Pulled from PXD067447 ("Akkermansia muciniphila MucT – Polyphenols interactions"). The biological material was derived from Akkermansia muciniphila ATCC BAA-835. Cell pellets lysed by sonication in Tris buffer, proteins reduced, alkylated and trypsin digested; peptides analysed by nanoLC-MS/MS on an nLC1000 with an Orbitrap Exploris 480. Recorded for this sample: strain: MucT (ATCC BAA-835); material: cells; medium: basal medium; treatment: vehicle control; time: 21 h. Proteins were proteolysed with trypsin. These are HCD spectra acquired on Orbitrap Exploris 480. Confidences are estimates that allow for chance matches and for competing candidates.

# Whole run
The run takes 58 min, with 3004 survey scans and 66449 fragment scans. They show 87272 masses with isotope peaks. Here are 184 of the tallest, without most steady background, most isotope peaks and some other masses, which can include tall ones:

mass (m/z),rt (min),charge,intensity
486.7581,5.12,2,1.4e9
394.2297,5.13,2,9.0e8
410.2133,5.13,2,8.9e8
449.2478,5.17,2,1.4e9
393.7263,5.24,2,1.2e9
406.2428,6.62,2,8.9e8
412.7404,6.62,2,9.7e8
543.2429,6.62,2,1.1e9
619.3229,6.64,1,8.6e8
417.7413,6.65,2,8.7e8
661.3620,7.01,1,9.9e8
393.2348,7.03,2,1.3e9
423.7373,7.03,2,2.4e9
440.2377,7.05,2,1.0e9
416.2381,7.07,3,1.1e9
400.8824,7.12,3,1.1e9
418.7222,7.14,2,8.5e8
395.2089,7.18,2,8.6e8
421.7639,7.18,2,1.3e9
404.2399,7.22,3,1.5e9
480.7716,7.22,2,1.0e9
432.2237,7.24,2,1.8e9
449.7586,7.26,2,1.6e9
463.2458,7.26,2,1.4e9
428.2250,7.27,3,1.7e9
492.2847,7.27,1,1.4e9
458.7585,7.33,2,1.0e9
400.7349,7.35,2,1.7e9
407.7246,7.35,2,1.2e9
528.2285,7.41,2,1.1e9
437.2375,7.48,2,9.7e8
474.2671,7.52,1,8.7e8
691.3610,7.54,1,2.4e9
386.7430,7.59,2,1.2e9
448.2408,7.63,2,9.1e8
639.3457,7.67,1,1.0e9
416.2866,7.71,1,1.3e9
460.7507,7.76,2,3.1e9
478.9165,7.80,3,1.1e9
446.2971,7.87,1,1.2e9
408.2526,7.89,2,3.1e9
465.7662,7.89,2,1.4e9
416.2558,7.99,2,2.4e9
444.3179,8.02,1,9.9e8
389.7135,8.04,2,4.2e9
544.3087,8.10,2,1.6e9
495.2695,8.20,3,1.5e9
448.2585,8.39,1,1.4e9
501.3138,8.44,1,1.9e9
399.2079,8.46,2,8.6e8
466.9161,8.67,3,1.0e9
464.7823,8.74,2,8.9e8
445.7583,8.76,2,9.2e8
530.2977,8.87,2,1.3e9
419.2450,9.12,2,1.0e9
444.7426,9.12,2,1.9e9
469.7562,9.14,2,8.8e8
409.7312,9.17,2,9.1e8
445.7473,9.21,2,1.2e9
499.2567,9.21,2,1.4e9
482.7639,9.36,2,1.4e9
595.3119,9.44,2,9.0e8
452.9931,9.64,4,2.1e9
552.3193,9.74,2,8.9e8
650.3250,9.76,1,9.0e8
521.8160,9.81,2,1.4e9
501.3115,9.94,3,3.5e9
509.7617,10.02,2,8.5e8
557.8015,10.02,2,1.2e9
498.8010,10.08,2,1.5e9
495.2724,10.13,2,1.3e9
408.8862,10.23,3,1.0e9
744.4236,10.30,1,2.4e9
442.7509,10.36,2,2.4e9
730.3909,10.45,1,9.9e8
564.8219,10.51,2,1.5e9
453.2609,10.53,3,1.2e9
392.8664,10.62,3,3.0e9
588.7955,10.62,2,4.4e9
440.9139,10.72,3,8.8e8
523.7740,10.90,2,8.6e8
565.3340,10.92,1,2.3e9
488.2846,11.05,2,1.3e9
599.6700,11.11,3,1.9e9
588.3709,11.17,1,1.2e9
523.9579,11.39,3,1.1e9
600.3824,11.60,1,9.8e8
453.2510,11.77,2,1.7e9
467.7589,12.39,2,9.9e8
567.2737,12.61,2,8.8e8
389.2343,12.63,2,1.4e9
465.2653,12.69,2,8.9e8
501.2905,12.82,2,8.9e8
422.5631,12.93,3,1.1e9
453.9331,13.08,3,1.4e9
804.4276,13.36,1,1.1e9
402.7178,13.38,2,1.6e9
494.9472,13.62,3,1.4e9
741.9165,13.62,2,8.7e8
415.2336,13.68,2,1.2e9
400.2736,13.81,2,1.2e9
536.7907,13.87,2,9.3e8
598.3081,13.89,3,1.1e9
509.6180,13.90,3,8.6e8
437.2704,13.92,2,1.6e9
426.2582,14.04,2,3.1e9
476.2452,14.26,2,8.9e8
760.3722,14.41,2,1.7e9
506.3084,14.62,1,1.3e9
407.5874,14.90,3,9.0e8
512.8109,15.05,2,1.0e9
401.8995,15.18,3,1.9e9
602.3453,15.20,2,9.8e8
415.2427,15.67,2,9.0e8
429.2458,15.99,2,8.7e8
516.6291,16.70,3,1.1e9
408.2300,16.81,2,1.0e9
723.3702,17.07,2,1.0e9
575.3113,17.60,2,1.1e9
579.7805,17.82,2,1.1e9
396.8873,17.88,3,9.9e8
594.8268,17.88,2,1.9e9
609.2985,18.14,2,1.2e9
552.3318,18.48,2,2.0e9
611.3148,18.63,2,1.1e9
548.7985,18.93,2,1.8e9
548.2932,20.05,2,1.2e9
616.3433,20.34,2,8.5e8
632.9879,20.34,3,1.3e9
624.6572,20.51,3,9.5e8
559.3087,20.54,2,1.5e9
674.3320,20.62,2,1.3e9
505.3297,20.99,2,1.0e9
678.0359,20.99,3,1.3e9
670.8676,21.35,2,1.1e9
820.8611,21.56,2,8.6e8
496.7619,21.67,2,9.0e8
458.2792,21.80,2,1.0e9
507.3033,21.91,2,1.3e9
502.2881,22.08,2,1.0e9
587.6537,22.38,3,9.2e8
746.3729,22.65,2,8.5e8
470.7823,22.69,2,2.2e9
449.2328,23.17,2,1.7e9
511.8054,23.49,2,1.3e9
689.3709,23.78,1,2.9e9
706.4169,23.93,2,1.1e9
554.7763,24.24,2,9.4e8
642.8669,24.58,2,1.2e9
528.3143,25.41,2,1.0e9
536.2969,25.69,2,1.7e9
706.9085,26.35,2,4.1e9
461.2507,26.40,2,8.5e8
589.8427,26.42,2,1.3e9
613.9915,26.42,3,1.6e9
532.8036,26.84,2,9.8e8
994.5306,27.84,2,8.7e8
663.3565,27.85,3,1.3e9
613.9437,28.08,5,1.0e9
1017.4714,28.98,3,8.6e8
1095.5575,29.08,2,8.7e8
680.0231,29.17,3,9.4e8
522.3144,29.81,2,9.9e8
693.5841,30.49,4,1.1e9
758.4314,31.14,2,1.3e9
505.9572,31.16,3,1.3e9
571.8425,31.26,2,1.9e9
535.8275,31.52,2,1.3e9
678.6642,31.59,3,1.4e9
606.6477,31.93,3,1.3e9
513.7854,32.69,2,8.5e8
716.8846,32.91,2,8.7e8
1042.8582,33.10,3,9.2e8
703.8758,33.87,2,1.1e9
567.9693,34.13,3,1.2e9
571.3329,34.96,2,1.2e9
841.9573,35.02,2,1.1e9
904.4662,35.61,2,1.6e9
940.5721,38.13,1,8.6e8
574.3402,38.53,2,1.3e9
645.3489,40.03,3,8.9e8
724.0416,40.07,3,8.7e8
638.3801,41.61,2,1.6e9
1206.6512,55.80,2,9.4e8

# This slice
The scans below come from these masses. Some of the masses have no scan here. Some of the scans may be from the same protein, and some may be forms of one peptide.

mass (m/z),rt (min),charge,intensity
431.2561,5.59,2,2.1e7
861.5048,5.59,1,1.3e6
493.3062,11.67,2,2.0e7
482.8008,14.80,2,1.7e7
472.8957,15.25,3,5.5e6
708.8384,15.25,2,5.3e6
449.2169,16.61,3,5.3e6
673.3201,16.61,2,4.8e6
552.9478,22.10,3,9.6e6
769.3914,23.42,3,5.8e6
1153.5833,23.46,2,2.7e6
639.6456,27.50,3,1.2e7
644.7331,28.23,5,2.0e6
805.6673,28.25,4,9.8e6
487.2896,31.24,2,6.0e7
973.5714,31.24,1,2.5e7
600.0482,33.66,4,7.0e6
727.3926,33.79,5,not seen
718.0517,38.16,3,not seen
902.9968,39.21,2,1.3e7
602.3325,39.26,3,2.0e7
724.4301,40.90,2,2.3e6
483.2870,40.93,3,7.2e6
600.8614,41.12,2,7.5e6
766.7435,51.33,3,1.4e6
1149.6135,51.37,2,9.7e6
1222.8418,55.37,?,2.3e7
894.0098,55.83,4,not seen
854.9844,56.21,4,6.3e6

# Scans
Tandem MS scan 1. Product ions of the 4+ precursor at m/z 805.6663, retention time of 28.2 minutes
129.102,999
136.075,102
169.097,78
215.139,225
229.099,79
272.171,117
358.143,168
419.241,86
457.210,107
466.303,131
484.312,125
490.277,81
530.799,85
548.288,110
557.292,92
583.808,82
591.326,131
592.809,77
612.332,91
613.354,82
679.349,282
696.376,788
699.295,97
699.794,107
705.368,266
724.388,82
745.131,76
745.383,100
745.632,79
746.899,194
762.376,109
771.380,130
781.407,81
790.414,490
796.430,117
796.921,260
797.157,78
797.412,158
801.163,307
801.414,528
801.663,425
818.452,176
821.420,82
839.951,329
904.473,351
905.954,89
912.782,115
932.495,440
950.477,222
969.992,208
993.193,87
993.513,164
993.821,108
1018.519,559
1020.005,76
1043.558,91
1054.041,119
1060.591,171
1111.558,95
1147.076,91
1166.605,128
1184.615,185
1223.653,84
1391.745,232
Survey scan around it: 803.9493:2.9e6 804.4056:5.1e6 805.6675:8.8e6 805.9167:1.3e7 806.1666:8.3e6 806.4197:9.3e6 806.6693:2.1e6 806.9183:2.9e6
Candidates:
1) ELKLEEGKADAPMEVSTPAYKNLNTAFPR [99%]
Protein: HNH Cas9-type domain-containing protein (Amuc_2010, B2UP49)
Marked peaks:
136.08  imm. Y
169.10  internal-AP
215.14  a2
229.10  internal-PM
272.17  y2
358.14  internal-PME
419.24  y3
457.21  internal-PMEV
466.30  b4-H2O
484.31  b4
490.28  y4
530.80  y9++
548.29  b10-H2O++
557.29  b10++
583.81  b11-H2O++
591.33  y5
592.81  b11++
612.33  y10++
613.35  b5
679.35  y18+++
696.38  y12++
705.37  y6
724.39  b6-H2O
745.13  y27++++
745.38  y27++++ M+1
745.63  y27++++ M+2
746.90  y13++
762.38  b14-H2O++
771.38  b14++
781.41  b7-H2O
790.41  y14++
801.16  p-H2O++++
801.41  p-H2O++++ M+1
801.66  p-H2O++++ M+2
818.45  y7
839.95  y15++
904.47  y16++
905.95  b17-H2O++
912.78  y25+++
932.50  y8
950.48  y26+++
969.99  y17++
1018.52  y18++
1043.56  y9-NH3
1054.04  y19++
1060.59  y9
1111.56  y20++
1147.08  y21++
1166.61  b11-H2O
1184.62  b11
1223.65  y10
1391.75  y12

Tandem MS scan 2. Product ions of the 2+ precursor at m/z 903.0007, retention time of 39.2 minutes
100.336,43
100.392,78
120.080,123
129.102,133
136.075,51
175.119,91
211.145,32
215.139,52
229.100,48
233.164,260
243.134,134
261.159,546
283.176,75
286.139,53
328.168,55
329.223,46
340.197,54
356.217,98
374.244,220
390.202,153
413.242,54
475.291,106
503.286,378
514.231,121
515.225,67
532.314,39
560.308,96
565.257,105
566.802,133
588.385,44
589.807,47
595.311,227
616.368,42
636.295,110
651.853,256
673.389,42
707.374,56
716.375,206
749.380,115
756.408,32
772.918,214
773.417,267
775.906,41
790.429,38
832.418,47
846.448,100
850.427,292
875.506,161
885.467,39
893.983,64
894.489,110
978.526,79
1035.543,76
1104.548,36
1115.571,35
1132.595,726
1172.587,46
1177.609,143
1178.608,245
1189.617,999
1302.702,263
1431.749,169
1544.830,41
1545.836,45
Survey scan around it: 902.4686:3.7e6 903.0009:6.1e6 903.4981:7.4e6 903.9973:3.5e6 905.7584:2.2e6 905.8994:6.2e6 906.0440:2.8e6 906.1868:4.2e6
Candidates:
1) LFIELGPGKTLAGMMAR [90%]
Protein: Malonyl CoA-acyl carrier protein transacylase (Amuc_1507, B2UL55)
Marked peaks:
120.08  imm. F
175.12  y1
215.14  internal-TL
233.16  a2
243.13  internal-IE
261.16  b2
283.18  internal-PGK
340.20  internal-GPGK
356.22  internal-IEL
374.24  b3
390.20  internal-FIE
413.24  internal-IELG
475.29  a4
503.29  b4
565.26  y5
566.80  y11++
595.31  y12++
616.37  b5
636.30  y6
651.85  y13++
673.39  b6
707.37  y14-H2O++
716.38  y14++
749.38  y7
772.92  y15++
773.42  y15++ M+1
832.42  y8-H2O
846.45  y16++
850.43  y8
893.98  p-H2O++
894.49  p-NH3++
978.53  y9
1035.54  y10
1115.57  y11-NH3
1132.60  y11
1172.59  y12-NH3
1189.62  y12
1302.70  y13
1431.75  y14
1544.83  y15
1545.84  y15 M+1

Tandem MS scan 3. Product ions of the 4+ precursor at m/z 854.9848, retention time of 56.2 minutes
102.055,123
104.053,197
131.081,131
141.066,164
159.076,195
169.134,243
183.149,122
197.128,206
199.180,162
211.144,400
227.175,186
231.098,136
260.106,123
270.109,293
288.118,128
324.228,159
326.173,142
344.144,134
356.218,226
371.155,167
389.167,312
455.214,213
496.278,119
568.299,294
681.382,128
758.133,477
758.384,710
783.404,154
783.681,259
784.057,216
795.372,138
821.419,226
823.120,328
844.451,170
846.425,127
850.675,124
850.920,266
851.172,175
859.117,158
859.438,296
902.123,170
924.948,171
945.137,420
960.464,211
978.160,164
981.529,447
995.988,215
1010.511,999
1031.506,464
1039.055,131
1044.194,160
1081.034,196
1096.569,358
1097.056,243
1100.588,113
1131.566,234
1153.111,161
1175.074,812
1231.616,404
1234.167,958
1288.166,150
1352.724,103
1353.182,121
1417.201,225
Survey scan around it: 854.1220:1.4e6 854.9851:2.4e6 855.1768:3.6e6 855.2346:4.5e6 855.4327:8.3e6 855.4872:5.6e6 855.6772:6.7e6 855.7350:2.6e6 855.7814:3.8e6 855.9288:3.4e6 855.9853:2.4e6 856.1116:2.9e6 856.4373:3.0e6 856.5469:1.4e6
Candidates:
1) ILELSAPLIPGLTAEIIELIAQHHPLTTEQR [60%]
Protein: HNH Cas9-type domain-containing protein (Amuc_2010, B2UP49), if the peptide is right
Marked peaks:
102.06  imm. E
199.18  a2
227.18  b2
356.22  b3
823.12  y22+++
844.45  y7
1100.59  y19++
1234.17  y22++

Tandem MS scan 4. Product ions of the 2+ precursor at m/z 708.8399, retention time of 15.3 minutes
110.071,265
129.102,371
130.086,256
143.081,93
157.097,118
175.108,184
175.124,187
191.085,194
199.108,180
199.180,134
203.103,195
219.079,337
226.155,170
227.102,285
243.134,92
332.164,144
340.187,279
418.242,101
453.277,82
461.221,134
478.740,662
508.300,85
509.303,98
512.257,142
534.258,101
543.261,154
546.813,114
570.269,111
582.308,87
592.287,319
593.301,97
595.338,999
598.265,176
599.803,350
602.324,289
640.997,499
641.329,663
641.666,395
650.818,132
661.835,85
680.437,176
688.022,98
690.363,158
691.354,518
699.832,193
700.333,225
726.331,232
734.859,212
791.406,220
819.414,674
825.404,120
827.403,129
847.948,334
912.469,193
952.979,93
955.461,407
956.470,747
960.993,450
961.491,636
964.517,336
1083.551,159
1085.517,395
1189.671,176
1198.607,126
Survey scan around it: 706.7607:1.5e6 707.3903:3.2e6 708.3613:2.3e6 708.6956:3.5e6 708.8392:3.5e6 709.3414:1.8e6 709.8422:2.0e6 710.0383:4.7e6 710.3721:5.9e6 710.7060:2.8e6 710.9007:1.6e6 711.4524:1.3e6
Candidates:
1) SMLEHQVC(pam)GSVR [90%]
Protein: Malonyl CoA-acyl carrier protein transacylase (Amuc_1507, B2UL55)
Marked peaks:
110.07  imm. H
191.09  a2
219.08  b2
332.16  b3
418.24  y4
478.74  y8++
534.26  y9-H2O++
543.26  y9++
570.27  a5
592.29  y5
598.27  b5
599.80  y10++
691.35  y6
699.83  p-H2O++
700.33  p-NH3++
726.33  b6
819.41  y7
956.47  y8
1085.52  y9
1198.61  y10

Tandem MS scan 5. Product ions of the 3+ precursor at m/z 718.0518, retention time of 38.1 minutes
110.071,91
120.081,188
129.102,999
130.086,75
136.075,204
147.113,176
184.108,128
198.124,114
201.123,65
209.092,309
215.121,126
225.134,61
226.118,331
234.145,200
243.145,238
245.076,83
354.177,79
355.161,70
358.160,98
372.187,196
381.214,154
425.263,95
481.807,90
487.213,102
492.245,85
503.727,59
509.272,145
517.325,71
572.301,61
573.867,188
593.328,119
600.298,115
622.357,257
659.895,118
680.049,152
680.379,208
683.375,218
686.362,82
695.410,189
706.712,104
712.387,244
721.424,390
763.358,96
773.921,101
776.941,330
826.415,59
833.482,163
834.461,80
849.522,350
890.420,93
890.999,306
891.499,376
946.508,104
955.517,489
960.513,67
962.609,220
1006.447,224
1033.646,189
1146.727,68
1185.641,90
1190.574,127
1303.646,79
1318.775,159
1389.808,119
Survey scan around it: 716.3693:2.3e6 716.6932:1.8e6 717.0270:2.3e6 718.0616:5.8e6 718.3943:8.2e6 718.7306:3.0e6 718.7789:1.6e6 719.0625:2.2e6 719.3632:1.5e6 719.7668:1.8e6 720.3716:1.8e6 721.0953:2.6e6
Candidates: not identified

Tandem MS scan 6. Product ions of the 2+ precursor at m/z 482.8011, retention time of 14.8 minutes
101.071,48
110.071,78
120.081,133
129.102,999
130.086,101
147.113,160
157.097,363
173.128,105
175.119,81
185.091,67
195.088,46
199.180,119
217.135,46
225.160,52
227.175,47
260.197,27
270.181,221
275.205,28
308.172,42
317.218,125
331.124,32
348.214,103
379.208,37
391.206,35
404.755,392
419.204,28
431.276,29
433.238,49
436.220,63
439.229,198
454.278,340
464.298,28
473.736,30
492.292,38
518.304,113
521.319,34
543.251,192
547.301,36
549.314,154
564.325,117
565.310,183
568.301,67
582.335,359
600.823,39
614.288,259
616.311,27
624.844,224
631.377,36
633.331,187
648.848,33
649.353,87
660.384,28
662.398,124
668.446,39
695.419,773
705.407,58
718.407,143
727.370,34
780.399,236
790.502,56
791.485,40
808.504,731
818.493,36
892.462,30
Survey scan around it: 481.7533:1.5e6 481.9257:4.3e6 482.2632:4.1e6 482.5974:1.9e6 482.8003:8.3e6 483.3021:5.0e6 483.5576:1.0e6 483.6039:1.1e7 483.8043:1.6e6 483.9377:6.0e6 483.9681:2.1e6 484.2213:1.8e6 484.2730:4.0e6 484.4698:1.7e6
Candidates:
1) GVLLQHGIK [99%]
Protein: HNH Cas9-type domain-containing protein (Amuc_2010, B2UP49)
Marked peaks:
101.07  imm. Q
110.07  imm. H
129.10  a2
130.09  y1-NH3
147.11  y1
157.10  b2
195.09  internal-HG
199.18  internal-LL-CO
227.18  internal-LL
260.20  y2
270.18  b3
308.17  internal-HGI
317.22  y3
348.21  y6++
379.21  internal-LQH
404.76  y7++
454.28  y4
492.29  internal-LLQH
565.31  y5-NH3
582.34  y5
695.42  y6
705.41  b7
808.50  y7
818.49  b8

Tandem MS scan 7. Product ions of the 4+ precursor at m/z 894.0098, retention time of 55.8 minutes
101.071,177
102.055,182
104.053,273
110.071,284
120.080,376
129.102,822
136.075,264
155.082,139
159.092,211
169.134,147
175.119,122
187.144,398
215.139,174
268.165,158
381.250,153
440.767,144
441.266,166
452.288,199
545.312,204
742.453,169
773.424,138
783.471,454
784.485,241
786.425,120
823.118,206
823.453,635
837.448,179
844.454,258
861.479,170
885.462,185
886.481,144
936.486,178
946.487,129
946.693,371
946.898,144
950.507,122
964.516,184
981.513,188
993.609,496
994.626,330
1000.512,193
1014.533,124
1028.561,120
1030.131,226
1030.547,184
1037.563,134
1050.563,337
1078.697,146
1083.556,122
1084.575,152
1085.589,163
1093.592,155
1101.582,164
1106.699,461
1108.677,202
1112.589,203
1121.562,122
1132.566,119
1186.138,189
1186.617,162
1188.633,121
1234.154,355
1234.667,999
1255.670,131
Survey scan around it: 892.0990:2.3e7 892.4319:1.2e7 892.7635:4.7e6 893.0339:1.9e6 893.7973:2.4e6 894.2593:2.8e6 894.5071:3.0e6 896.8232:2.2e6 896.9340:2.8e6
Candidates:
1) RILELSAPLIPGLTAEIIELIAQHHPLTTEQR [90%]
Protein: HNH Cas9-type domain-containing protein (Amuc_2010, B2UP49)
Marked peaks:
101.07  imm. Q
102.06  imm. E
110.07  imm. H
175.12  y1
268.17  internal-IPG
381.25  internal-LIPG
440.77  b8++
783.47  b7
823.12  y22+++
844.45  y7
981.51  y8
993.61  b9
1078.70  a10
1106.70  b10

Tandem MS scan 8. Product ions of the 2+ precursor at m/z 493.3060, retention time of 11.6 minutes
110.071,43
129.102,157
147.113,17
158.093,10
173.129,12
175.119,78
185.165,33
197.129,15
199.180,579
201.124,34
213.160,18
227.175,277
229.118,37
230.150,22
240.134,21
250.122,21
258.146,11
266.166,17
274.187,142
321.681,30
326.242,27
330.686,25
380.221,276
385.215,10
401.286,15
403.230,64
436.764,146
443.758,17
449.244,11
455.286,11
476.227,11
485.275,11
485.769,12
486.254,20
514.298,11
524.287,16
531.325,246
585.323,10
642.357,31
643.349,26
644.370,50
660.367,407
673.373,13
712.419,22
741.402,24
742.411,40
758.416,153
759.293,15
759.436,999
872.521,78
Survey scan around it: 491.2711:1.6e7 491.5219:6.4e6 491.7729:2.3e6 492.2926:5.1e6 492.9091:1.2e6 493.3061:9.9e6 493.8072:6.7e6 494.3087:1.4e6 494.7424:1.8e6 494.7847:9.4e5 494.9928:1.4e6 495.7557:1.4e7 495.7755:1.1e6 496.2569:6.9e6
Candidates:
1) LIVEKEVR [99%]
Protein: HNH Cas9-type domain-containing protein (Amuc_2010, B2UP49)
Marked peaks:
158.09  y1-NH3
175.12  y1
185.17  internal-IV-CO
199.18  a2
201.12  internal-VE-CO
213.16  internal-IV
227.18  b2
229.12  internal-VE
230.15  internal-EK-CO
240.13  internal-EK-H2O
258.15  internal-EK
266.17  y4++
274.19  y2
321.68  y5-H2O++
326.24  b3
330.69  y5++
380.22  y6++
385.22  y3-H2O
403.23  y3
436.76  y7++
455.29  b4
486.25  internal-VEKE
514.30  y4-NH3
531.33  y4
642.36  y5-H2O
660.37  y5
712.42  b6
742.41  y6-NH3
759.44  y6
872.52  y7

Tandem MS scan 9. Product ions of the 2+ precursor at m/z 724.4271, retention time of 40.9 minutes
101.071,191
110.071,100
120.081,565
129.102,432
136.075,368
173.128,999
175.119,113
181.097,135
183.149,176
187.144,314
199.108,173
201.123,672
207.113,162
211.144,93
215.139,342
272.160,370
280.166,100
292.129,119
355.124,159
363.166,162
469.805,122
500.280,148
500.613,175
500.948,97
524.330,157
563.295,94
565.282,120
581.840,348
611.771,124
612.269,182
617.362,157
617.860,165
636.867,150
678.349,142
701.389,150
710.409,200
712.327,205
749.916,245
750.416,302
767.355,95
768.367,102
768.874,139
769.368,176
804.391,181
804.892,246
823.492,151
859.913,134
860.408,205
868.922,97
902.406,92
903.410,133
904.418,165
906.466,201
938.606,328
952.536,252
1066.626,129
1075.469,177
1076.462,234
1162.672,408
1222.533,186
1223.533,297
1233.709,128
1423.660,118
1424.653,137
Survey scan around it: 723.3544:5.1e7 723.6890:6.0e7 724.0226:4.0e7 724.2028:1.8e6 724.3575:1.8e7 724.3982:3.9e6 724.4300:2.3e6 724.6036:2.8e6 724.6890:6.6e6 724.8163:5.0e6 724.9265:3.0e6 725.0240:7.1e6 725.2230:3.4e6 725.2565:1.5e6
Candidates:
1) TLAPIELWHVLR [99%]
Protein: HNH Cas9-type domain-containing protein (Amuc_2010, B2UP49)
Marked peaks:
110.07  imm. H
175.12  y1
187.14  a2
215.14  b2
524.33  y4
581.84  y9++
617.36  y10++
617.86  y10++ M+1
710.41  y5
823.49  y6
952.54  y7
1162.67  y9
1233.71  y10

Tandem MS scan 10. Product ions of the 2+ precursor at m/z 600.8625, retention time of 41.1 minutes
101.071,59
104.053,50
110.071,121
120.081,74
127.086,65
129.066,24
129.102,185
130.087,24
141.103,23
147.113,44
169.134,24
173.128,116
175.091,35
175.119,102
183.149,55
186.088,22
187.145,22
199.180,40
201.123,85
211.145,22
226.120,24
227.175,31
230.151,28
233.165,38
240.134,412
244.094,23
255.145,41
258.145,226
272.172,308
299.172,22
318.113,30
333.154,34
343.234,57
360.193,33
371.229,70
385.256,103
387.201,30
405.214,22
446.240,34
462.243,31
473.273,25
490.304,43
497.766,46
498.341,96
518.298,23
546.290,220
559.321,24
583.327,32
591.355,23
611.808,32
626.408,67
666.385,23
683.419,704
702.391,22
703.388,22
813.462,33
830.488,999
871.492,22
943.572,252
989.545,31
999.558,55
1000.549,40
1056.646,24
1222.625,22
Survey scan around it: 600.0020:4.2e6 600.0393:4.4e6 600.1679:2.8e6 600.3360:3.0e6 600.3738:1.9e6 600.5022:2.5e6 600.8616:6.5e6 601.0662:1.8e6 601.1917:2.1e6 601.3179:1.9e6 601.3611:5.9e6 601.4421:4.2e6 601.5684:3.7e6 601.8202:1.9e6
Candidates:
1) GSLLFGQLIPR [90%]
Protein: HNH Cas9-type domain-containing protein (Amuc_2010, B2UP49)
Marked peaks:
101.07  imm. Q
120.08  imm. F
173.13  internal-SL-CO
175.12  y1
183.15  internal-IP-CO
186.09  internal-GQ
199.18  internal-LL-CO
201.12  internal-SL
211.15  internal-IP
227.18  internal-LL
230.15  a3
240.13  b3-H2O
255.15  y2-NH3
258.15  b3
272.17  y2
299.17  internal-GQL
333.15  internal-FGQ
343.23  a4
371.23  b4
385.26  y3
446.24  internal-LFGQ
490.30  a5
498.34  y4
518.30  b5
683.42  y6
813.46  y7-NH3
830.49  y7
943.57  y8
1056.65  y9

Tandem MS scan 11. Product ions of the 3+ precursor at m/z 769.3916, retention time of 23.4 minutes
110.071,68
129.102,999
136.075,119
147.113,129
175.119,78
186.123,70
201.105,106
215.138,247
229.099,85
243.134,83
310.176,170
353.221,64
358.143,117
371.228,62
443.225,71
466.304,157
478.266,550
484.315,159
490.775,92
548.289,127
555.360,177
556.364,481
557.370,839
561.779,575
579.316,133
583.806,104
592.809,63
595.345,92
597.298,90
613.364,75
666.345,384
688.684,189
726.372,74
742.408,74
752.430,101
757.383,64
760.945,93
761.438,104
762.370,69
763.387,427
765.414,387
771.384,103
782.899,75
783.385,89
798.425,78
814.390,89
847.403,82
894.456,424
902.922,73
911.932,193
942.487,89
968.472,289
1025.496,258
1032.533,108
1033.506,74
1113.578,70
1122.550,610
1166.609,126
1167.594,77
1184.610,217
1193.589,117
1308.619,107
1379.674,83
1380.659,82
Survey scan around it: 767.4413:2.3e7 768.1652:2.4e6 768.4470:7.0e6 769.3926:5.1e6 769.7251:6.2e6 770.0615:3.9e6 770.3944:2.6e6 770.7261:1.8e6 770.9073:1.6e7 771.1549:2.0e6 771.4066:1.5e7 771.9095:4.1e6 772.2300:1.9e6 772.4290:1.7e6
Against scan 1, this peptide measures about 913.48 Da lighter. Shared peaks include scan 1's b4, b5, b11, b11++ and b14++. Moved by the same mass, divided by the ion's charge: scan 1's y9 to 147.11 (y1 here), y10 to 310.18 (y2 here), y12 to 478.27 (y4 here), y18++ to 561.78 (y10++ here), y19++ to 597.30 (y11++ here).
Candidates:
1) ELKLEEGKADAPMEVSTPAYK [99%]
Protein: HNH Cas9-type domain-containing protein (Amuc_2010, B2UP49)
Marked peaks:
129.10  y1-H2O
136.08  imm. Y
147.11  y1
186.12  internal-GK
201.11  internal-PM-CO
215.14  a2
229.10  internal-PM
243.13  b2
310.18  y2
353.22  b3-H2O
358.14  internal-PME
371.23  b3
466.30  b4-H2O
478.27  y4
484.32  b4
490.78  b9-H2O++
548.29  b10-H2O++
561.78  y10++
579.32  y5
583.81  b11-H2O++
592.81  b11++
595.35  b5-H2O
597.30  y11++
613.36  b5
666.35  y6
688.68  y19+++
726.37  y20+++
742.41  b6
762.37  b14-H2O++
763.39  p-H2O+++
765.41  y7
771.38  b14++
847.40  y16++
894.46  y8
902.92  y17-H2O++
911.93  y17++
968.47  y18++
1025.50  y9
1032.53  y19++
1113.58  b10
1122.55  y10
1166.61  b11-H2O
1167.59  b11-NH3
1184.61  b11
1193.59  y11
1308.62  y12

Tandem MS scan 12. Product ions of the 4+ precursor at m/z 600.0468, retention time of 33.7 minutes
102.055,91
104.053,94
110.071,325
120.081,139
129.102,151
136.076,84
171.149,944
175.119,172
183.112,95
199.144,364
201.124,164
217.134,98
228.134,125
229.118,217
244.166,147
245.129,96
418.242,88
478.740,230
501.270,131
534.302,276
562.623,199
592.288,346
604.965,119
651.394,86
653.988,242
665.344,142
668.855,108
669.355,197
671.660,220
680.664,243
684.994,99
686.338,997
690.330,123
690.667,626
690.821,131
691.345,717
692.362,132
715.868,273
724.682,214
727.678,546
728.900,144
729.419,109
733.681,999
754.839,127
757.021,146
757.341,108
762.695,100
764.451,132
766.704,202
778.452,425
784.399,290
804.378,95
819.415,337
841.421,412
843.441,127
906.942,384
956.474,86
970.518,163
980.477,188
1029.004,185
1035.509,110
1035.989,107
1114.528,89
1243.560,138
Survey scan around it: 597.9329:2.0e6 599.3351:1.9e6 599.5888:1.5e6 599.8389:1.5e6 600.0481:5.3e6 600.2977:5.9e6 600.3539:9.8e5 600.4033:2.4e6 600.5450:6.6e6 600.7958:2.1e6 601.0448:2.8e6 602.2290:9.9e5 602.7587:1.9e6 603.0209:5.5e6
Compared with scan 4, the neutral mass is about 980.49 Da heavier. The peaks in common include that scan's y4, y5, y7, y8 and y8++.
Candidates:
1) VVEGPDDIRSMLEHQVC(pam)GSVR [75%]
Protein: Malonyl CoA-acyl carrier protein transacylase (Amuc_1507, B2UL55), if the peptide is right
Marked peaks:
102.06  imm. E
104.05  imm. M
110.07  imm. H
171.15  a2
175.12  y1
199.14  b2
201.12  internal-VE-CO
228.13  internal-QV
229.12  internal-VE
418.24  y4
478.74  y8++
562.62  y14+++
592.29  y5
671.66  y17+++
690.67  y18+++
733.68  y19+++
766.70  y20+++
819.42  y7
843.44  y14++
956.47  y8

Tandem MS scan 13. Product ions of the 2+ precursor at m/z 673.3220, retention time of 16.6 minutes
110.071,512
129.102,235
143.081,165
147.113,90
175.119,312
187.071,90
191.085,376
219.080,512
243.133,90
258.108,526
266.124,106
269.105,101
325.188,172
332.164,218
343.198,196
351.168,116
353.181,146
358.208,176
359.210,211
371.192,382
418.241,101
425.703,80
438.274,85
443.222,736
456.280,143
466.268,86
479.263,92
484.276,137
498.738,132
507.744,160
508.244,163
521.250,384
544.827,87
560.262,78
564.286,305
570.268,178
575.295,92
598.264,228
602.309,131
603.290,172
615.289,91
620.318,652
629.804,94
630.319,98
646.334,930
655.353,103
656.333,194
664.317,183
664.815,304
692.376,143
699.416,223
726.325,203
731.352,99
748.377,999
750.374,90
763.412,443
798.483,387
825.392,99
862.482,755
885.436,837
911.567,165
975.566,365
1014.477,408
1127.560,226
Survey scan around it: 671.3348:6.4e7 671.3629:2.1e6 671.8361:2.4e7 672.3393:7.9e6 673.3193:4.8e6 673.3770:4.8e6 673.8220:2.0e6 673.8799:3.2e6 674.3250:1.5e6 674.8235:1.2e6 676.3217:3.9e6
Compared with scan 4, the neutral mass is about 71.04 Da lighter. Recurring here: that scan's b2, b3, b5, b6 and y4. Moved by the same mass, divided by the ion's charge: that scan's y5 to 521.25, y6 to 620.32, y7 to 748.38, y8 to 885.44, y8++ to 443.22.
Candidates:
1) SMLEHQVCGSVR [99%]
Protein: Malonyl CoA-acyl carrier protein transacylase (Amuc_1507, B2UL55)
Marked peaks:
110.07  imm. H
175.12  y1
191.09  a2
219.08  b2
243.13  internal-LE
266.12  internal-HQ
332.16  b3
418.24  y4
443.22  y8++
498.74  y9-H2O++
507.74  y9++
508.24  y9++ M+1
521.25  y5
564.29  y10++
570.27  a5
598.26  b5
602.31  y6-H2O
603.29  y6-NH3
620.32  y6
629.80  y11++
664.32  p-H2O++
664.82  p-NH3++
726.33  b6
731.35  y7-NH3
748.38  y7
825.39  b7
885.44  y8
1014.48  y9
1127.56  y10
Probable co-eluting peptide: EGALIVANVKGM(ox)K (2+, m/z 673.38): y1 147.11, b2 187.07, b3 258.11, y3 351.17, b4 371.19, y4 479.26, b5 484.28, y6 692.38, y7 763.41, y8 862.48, y9 975.57

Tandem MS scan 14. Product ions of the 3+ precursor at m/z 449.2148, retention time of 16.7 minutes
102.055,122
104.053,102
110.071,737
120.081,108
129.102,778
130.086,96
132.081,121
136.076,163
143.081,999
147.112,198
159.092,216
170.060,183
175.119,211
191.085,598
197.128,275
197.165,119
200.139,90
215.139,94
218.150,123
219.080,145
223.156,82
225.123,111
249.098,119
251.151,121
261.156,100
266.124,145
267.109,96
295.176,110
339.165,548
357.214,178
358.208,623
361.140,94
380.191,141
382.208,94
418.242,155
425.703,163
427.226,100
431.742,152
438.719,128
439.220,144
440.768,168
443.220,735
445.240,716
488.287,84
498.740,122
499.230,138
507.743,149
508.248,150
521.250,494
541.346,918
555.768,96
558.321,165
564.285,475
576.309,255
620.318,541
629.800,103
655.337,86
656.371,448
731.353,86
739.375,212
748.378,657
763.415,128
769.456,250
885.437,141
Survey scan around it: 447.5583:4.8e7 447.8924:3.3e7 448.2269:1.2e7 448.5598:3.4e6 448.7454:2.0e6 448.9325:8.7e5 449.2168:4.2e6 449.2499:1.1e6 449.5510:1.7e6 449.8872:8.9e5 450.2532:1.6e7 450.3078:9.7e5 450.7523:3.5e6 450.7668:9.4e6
The same neutral mass as scan 13, in a different charge state and at about the same time. Shared peaks include scan 13's y5, y6, y7, y8, y8++, y9++, y10++ and y11++.
Candidates:
1) SMLEHQVCGSVR [90%]
Protein: Malonyl CoA-acyl carrier protein transacylase (Amuc_1507, B2UL55)
Marked peaks:
102.06  imm. E
104.05  imm. M
110.07  imm. H
175.12  y1
191.09  a2
219.08  b2
380.19  internal-LEH
418.24  y4
443.22  y8++
498.74  y9-H2O++
499.23  y9-NH3++
507.74  y9++
508.25  internal-LEHQ
521.25  y5
555.77  y10-NH3++
564.29  y10++
620.32  y6
629.80  y11++
731.35  y7-NH3
748.38  y7
885.44  y8

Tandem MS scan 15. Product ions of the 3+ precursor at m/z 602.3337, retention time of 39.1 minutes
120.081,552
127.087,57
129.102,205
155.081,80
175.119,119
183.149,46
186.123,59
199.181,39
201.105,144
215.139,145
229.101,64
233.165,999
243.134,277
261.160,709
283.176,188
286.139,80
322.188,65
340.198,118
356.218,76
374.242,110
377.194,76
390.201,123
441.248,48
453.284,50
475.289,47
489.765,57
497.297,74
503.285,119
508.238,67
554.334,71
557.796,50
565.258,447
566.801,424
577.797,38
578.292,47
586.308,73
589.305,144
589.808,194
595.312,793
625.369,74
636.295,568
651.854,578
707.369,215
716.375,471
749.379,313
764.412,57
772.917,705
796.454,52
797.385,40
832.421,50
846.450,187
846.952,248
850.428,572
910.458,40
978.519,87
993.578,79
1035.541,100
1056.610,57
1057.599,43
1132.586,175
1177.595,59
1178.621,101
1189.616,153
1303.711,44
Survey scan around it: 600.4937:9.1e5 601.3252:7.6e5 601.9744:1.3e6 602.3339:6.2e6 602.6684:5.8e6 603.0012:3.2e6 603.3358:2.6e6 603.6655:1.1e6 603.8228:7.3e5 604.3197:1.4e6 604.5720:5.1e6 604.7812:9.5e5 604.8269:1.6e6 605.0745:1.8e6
The same neutral mass as scan 2, in a different charge state and at about the same time. The peaks in common include that scan's y11, y11++, y12, y12++, y13++, y14++, y15++ and y16++.
Candidates:
1) LFIELGPGKTLAGMMAR [99%]
Protein: Malonyl CoA-acyl carrier protein transacylase (Amuc_1507, B2UL55)
Marked peaks:
120.08  imm. F
127.09  internal-GP-CO
155.08  internal-GP
175.12  y1
186.12  internal-GK
215.14  internal-TL
233.17  a2
243.13  internal-IE
261.16  b2
283.18  internal-PGK
340.20  internal-GPGK
356.22  internal-IEL
374.24  b3
377.19  y3
390.20  internal-FIE
475.29  a4
489.77  y9++
503.29  b4
508.24  y4
557.80  y11-H2O++
565.26  y5
566.80  y11++
586.31  y12-H2O++
595.31  y12++
636.30  y6
651.85  y13++
707.37  y14-H2O++
716.38  y14++
749.38  y7
772.92  y15++
832.42  y8-H2O
846.45  y16++
846.95  y16++ M+1
850.43  y8
978.52  y9
1035.54  y10
1056.61  b10
1132.59  y11
1189.62  y12

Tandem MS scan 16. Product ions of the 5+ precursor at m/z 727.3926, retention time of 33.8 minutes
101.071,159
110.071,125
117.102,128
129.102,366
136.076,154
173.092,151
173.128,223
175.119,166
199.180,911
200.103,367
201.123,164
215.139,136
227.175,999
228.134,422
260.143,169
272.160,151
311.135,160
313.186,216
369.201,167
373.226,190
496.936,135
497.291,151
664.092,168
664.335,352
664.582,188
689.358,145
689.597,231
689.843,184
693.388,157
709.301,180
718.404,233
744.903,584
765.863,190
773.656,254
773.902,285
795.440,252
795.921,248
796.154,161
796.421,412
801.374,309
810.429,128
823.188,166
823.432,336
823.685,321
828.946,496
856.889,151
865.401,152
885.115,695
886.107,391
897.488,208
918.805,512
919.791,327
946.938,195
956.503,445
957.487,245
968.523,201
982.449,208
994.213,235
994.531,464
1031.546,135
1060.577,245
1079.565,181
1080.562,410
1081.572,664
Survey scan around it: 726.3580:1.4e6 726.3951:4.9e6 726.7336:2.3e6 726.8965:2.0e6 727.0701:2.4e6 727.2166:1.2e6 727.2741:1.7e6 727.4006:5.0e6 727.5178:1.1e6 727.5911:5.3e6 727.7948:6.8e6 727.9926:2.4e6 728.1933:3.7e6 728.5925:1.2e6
Candidates:
1) LLVQAQIITPEMKETSGHPAPFYLASEALKGHR [90%]
Protein: HNH Cas9-type domain-containing protein (Amuc_2010, B2UP49)
Marked peaks:
101.07  imm. Q
110.07  imm. H
136.08  imm. Y
175.12  y1
199.18  a2
227.18  b2
272.16  internal-LAS
313.19  internal-AQI
369.20  y3
496.94  y13+++
497.29  y4
744.90  y13++
828.95  y15++
885.12  y24+++
897.49  y8
918.81  y25+++
956.50  y26+++
968.52  y9

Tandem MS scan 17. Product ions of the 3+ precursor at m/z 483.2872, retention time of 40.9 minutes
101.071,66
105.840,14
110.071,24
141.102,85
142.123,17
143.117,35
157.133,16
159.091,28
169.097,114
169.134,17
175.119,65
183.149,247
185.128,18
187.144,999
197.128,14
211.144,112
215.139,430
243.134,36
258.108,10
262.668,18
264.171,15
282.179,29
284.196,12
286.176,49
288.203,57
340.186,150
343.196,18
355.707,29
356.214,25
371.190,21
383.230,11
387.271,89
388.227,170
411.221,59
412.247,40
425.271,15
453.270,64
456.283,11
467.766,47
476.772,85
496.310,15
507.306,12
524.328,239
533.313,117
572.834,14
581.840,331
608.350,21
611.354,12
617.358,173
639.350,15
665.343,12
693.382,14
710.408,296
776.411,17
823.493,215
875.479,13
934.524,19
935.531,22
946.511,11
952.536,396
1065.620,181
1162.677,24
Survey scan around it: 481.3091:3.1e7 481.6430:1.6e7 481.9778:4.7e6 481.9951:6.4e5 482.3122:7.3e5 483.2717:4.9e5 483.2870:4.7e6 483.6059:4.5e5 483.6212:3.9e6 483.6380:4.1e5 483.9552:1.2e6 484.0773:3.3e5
Same neutral mass as scan 9, at another charge and at about the same time. The peaks in common include that scan's y1, y4, y5, y6, y7, y9, y9++ and y10++.
Candidates:
1) TLAPIELWHVLR [99%]
Protein: HNH Cas9-type domain-containing protein (Amuc_2010, B2UP49)
Marked peaks:
110.07  imm. H
141.10  internal-AP-CO
157.13  internal-LA-CO
159.09  imm. W
169.10  internal-AP
175.12  y1
183.15  internal-PI-CO
185.13  internal-LA
187.14  a2
197.13  b2-H2O
211.14  internal-PI
215.14  b2
243.13  internal-IE
262.67  y4++
282.18  internal-LAP
286.18  b3
288.20  y2
340.19  internal-PIE
355.71  y5++
383.23  b4
387.27  y3
388.23  y9+++
411.22  internal-APIE
412.25  y6++
453.27  internal-PIEL
467.77  y7-H2O++
476.77  y7++
496.31  b5
507.31  y4-NH3
524.33  y4
533.31  y8++
572.83  y9-H2O++
581.84  y9++
608.35  y10-H2O++
617.36  y10++
639.35  internal-PIELW
693.38  y5-NH3
710.41  y5
776.41  internal-PIELWH
823.49  y6
934.52  y7-H2O
935.53  y7-H2O M+1
952.54  y7
1065.62  y8
1162.68  y9

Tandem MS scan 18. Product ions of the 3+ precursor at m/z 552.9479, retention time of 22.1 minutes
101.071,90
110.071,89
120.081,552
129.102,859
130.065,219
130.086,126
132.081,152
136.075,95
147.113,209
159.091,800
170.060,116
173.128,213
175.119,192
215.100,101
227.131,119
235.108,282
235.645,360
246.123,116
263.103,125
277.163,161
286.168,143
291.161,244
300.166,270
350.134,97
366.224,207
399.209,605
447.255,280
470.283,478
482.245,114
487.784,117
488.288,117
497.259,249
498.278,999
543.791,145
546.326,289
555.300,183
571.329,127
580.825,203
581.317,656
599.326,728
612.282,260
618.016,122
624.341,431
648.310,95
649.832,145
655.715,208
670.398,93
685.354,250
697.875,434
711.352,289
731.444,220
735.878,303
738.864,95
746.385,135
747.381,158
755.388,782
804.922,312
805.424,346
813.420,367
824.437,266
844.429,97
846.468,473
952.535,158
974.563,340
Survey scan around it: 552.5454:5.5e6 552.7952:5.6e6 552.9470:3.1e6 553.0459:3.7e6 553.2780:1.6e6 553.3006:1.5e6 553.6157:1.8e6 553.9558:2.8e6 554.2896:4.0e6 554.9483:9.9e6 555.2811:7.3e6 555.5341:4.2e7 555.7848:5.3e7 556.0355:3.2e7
Candidates:
1) WTASMQKLVDQGHR [99%]
Protein: Malonyl CoA-acyl carrier protein transacylase (Amuc_1507, B2UL55)
Marked peaks:
101.07  imm. Q
110.07  imm. H
159.09  imm. W
175.12  y1
497.26  y4
612.28  y5
649.83  y11++
685.35  y12++
711.35  y6
735.88  y13++
824.44  y7
952.54  y8

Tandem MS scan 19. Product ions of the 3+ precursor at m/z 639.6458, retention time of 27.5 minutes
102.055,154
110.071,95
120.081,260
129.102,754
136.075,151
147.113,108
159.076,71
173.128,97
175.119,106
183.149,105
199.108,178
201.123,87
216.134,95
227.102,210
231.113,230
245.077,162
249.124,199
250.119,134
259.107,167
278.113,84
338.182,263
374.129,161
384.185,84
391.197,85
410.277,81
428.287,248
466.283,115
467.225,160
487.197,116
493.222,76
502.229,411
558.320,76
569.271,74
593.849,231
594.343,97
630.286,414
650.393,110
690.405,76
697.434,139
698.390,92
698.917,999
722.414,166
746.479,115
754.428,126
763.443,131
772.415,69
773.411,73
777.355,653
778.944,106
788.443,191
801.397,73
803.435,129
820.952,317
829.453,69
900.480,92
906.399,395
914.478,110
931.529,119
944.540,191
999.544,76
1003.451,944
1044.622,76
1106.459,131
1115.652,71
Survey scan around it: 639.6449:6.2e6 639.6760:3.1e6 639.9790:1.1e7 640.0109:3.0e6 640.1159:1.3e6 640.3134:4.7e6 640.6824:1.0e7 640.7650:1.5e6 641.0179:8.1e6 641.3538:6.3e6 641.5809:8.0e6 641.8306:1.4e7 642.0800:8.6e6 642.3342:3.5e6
Candidates:
1) LSKVPTANCPEFYEYR [99%]
Protein: HNH Cas9-type domain-containing protein (Amuc_2010, B2UP49)
Marked peaks:
102.06  imm. E
120.08  imm. F
136.08  imm. Y
173.13  a2
175.12  y1
201.12  b2
338.18  y2
384.19  internal-PTAN
410.28  b4-H2O
428.29  b4
467.23  y3
487.20  internal-PTANC
493.22  y7-H2O++
502.23  y7++
630.29  y4
777.36  y5
906.40  y6
914.48  b9
1003.45  y7
1106.46  y8

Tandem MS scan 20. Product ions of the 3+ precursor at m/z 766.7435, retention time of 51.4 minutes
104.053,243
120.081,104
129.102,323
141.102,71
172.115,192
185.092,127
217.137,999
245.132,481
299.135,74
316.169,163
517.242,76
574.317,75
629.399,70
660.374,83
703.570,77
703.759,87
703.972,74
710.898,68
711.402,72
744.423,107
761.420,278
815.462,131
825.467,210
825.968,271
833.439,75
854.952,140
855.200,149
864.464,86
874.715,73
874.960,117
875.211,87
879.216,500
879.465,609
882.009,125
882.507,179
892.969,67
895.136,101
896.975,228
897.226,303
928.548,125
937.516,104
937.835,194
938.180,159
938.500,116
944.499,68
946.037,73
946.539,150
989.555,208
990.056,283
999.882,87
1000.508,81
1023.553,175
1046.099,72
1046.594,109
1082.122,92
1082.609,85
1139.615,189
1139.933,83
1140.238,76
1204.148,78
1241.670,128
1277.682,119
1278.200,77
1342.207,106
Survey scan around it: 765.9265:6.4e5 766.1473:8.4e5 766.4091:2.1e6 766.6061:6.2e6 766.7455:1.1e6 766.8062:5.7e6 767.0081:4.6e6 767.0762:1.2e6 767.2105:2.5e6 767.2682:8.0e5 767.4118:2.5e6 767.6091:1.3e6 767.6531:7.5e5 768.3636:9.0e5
Candidates:
1) EATVISIEDVPSLEAAVAELNK [90%]
Protein: Malonyl CoA-acyl carrier protein transacylase (Amuc_1507, B2UL55)
Marked peaks:
129.10  y1-H2O
574.32  y5
744.42  y7
815.46  y8
892.97  y17++
944.50  y9
1241.67  y12

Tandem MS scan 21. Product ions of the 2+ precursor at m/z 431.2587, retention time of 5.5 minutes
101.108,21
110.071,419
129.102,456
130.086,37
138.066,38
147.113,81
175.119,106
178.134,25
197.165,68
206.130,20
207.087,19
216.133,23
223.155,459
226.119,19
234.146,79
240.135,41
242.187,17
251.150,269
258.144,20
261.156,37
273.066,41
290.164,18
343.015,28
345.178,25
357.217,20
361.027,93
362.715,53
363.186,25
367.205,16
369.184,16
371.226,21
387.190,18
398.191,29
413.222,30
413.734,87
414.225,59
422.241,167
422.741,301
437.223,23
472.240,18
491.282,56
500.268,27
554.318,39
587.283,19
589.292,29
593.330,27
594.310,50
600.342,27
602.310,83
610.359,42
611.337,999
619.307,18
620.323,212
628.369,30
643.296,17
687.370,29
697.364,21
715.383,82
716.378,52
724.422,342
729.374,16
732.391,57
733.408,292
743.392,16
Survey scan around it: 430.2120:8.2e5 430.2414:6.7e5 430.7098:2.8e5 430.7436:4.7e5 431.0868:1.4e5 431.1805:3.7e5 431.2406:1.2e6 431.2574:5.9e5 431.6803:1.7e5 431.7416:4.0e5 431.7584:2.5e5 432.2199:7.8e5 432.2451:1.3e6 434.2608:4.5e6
Candidates:
1) KIEKESK [90%]
Protein: HNH Cas9-type domain-containing protein (Amuc_2010, B2UP49)
Marked peaks:
101.11  a1
129.10  y1-H2O
130.09  y1-NH3
147.11  y1
216.13  y2-H2O
234.15  y2
240.14  internal-EK-H2O
242.19  b2
258.14  internal-EK
345.18  y3-H2O
363.19  y3
367.21  y6++
371.23  b3
387.19  internal-EKE
422.74  p-NH3++
491.28  y4
500.27  internal-IEKE
602.31  y5-H2O
610.36  b5-H2O
611.34  b5-NH3
620.32  y5
628.37  b5
716.38  y6-NH3
733.41  y6

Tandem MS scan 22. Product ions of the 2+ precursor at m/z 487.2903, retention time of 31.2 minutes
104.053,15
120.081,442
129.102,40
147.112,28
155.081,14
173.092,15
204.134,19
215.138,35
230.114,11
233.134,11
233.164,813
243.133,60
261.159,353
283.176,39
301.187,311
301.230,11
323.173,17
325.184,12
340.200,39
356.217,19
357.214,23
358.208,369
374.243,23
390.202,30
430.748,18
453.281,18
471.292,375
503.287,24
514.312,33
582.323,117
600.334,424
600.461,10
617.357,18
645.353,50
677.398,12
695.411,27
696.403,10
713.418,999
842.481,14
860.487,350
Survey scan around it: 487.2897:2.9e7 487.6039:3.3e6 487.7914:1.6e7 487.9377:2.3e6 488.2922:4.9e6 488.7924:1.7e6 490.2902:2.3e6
Relative to scan 15, the neutral mass is about 831.41 Da lighter. Shared peaks include that scan's b2, b3 and b4. Shifted by that mass, divided by the ion's charge: scan 15's y10 to 204.13 (y2 here), y12 to 358.21 (y4 here), y15++ to 357.21 (y7++ here), y16++ to 430.75 (y8++ here).
Candidates:
1) LFIELGPGK [99%]
Protein: Malonyl CoA-acyl carrier protein transacylase (Amuc_1507, B2UL55)
Marked peaks:
120.08  imm. F
129.10  y1-H2O
147.11  y1
155.08  internal-GP
204.13  y2
215.14  internal-IE-CO
233.16  a2
243.13  internal-IE
261.16  b2
283.18  y3-H2O
301.19  y3
325.18  internal-LGPG
340.20  y4-H2O
356.22  internal-IEL
357.21  y7++
358.21  y4
374.24  b3
390.20  internal-FIE
430.75  y8++
471.29  y5
503.29  b4
582.32  y6-H2O
600.33  y6
695.41  y7-H2O
713.42  y7
842.48  y8-H2O
860.49  y8

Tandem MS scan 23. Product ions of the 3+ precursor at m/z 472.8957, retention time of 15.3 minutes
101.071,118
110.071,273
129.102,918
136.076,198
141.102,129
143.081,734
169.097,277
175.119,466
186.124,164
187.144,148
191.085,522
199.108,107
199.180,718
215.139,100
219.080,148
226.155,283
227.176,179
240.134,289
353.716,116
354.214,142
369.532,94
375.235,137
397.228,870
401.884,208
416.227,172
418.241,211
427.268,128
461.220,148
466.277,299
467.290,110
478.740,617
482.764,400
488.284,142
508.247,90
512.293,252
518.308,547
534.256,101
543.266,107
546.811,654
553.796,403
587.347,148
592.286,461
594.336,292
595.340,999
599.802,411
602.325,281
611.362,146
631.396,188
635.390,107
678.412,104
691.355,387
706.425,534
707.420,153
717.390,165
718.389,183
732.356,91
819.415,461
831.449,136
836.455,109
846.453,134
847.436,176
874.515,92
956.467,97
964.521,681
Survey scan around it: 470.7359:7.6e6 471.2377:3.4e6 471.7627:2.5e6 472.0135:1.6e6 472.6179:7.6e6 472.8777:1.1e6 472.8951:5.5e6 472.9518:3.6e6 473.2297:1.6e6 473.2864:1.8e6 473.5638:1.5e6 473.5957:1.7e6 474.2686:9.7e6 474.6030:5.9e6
The same neutral mass as scan 4, at another charge and at about the same time. Shared peaks include scan 4's y4, y5, y6, y7, y8, y8++, y9++ and y10++.
Candidates:
1) SMLEHQVC(pam)GSVR [90%]
Protein: Malonyl CoA-acyl carrier protein transacylase (Amuc_1507, B2UL55)
Marked peaks:
101.07  imm. Q
110.07  imm. H
175.12  y1
191.09  a2
219.08  b2
418.24  y4
478.74  y8++
508.25  internal-LEHQ
534.26  y9-H2O++
543.27  y9++
592.29  y5
599.80  y10++
691.36  y6
819.42  y7
956.47  y8

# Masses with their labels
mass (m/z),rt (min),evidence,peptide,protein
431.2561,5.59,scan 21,KIEKESK,HNH Cas9-type domain-containing protein (B2UP49)
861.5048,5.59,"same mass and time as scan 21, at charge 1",KIEKESK,HNH Cas9-type domain-containing protein (B2UP49)
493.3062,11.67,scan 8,LIVEKEVR,HNH Cas9-type domain-containing protein (B2UP49)
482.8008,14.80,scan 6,GVLLQHGIK,HNH Cas9-type domain-containing protein (B2UP49)
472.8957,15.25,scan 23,SMLEHQVC(pam)GSVR,Malonyl CoA-acyl carrier protein transacylase (B2UL55)
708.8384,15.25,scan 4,SMLEHQVC(pam)GSVR,Malonyl CoA-acyl carrier protein transacylase (B2UL55)
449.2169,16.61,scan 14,SMLEHQVCGSVR,Malonyl CoA-acyl carrier protein transacylase (B2UL55)
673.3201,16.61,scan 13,SMLEHQVCGSVR,Malonyl CoA-acyl carrier protein transacylase (B2UL55)
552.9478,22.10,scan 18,WTASMQKLVDQGHR,Malonyl CoA-acyl carrier protein transacylase (B2UL55)
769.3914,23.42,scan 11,ELKLEEGKADAPMEVSTPAYK,HNH Cas9-type domain-containing protein (B2UP49)
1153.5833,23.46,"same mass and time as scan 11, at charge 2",ELKLEEGKADAPMEVSTPAYK,HNH Cas9-type domain-containing protein (B2UP49)
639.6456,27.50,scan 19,LSKVPTANCPEFYEYR,HNH Cas9-type domain-containing protein (B2UP49)
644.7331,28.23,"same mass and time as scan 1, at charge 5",ELKLEEGKADAPMEVSTPAYKNLNTAFPR,HNH Cas9-type domain-containing protein (B2UP49)
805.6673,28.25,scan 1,ELKLEEGKADAPMEVSTPAYKNLNTAFPR,HNH Cas9-type domain-containing protein (B2UP49)
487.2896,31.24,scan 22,LFIELGPGK,Malonyl CoA-acyl carrier protein transacylase (B2UL55)
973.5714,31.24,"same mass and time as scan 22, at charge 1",LFIELGPGK,Malonyl CoA-acyl carrier protein transacylase (B2UL55)
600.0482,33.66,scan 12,VVEGPDDIRSMLEHQVC(pam)GSVR (uncertain),"Malonyl CoA-acyl carrier protein transacylase (B2UL55), if the peptide is right"
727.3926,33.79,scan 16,LLVQAQIITPEMKETSGHPAPFYLASEALKGHR,HNH Cas9-type domain-containing protein (B2UP49)
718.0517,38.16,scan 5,unknown,-
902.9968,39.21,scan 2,LFIELGPGKTLAGMMAR,Malonyl CoA-acyl carrier protein transacylase (B2UL55)
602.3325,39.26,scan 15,LFIELGPGKTLAGMMAR,Malonyl CoA-acyl carrier protein transacylase (B2UL55)
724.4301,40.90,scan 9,TLAPIELWHVLR,HNH Cas9-type domain-containing protein (B2UP49)
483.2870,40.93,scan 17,TLAPIELWHVLR,HNH Cas9-type domain-containing protein (B2UP49)
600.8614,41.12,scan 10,GSLLFGQLIPR,HNH Cas9-type domain-containing protein (B2UP49)
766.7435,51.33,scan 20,EATVISIEDVPSLEAAVAELNK,Malonyl CoA-acyl carrier protein transacylase (B2UL55)
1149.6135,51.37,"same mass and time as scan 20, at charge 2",EATVISIEDVPSLEAAVAELNK,Malonyl CoA-acyl carrier protein transacylase (B2UL55)
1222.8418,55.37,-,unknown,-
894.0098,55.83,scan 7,RILELSAPLIPGLTAEIIELIAQHHPLTTEQR,HNH Cas9-type domain-containing protein (B2UP49)
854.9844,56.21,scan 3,ILELSAPLIPGLTAEIIELIAQHHPLTTEQR (uncertain),"HNH Cas9-type domain-containing protein (B2UP49), if the peptide is right"

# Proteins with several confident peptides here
- Scans 1, 6, 7, 8, 9, 10, 11, 16, 17, 19 and 21: 10 peptides of HNH Cas9-type domain-containing protein (Amuc_2010, B2UP49). These scans cover residues 74-118, 171-248, 255-265, 302-317 and 443-449 of its 1101 residues. Scan 3 may belong here too.
- Scans 2, 4, 13, 14, 15, 18, 20, 22 and 23: 5 peptides of Malonyl CoA-acyl carrier protein transacylase (Amuc_1507, B2UL55). These scans cover residues 241-283 and 287-308 of its 308 residues. Scan 12 may belong here too.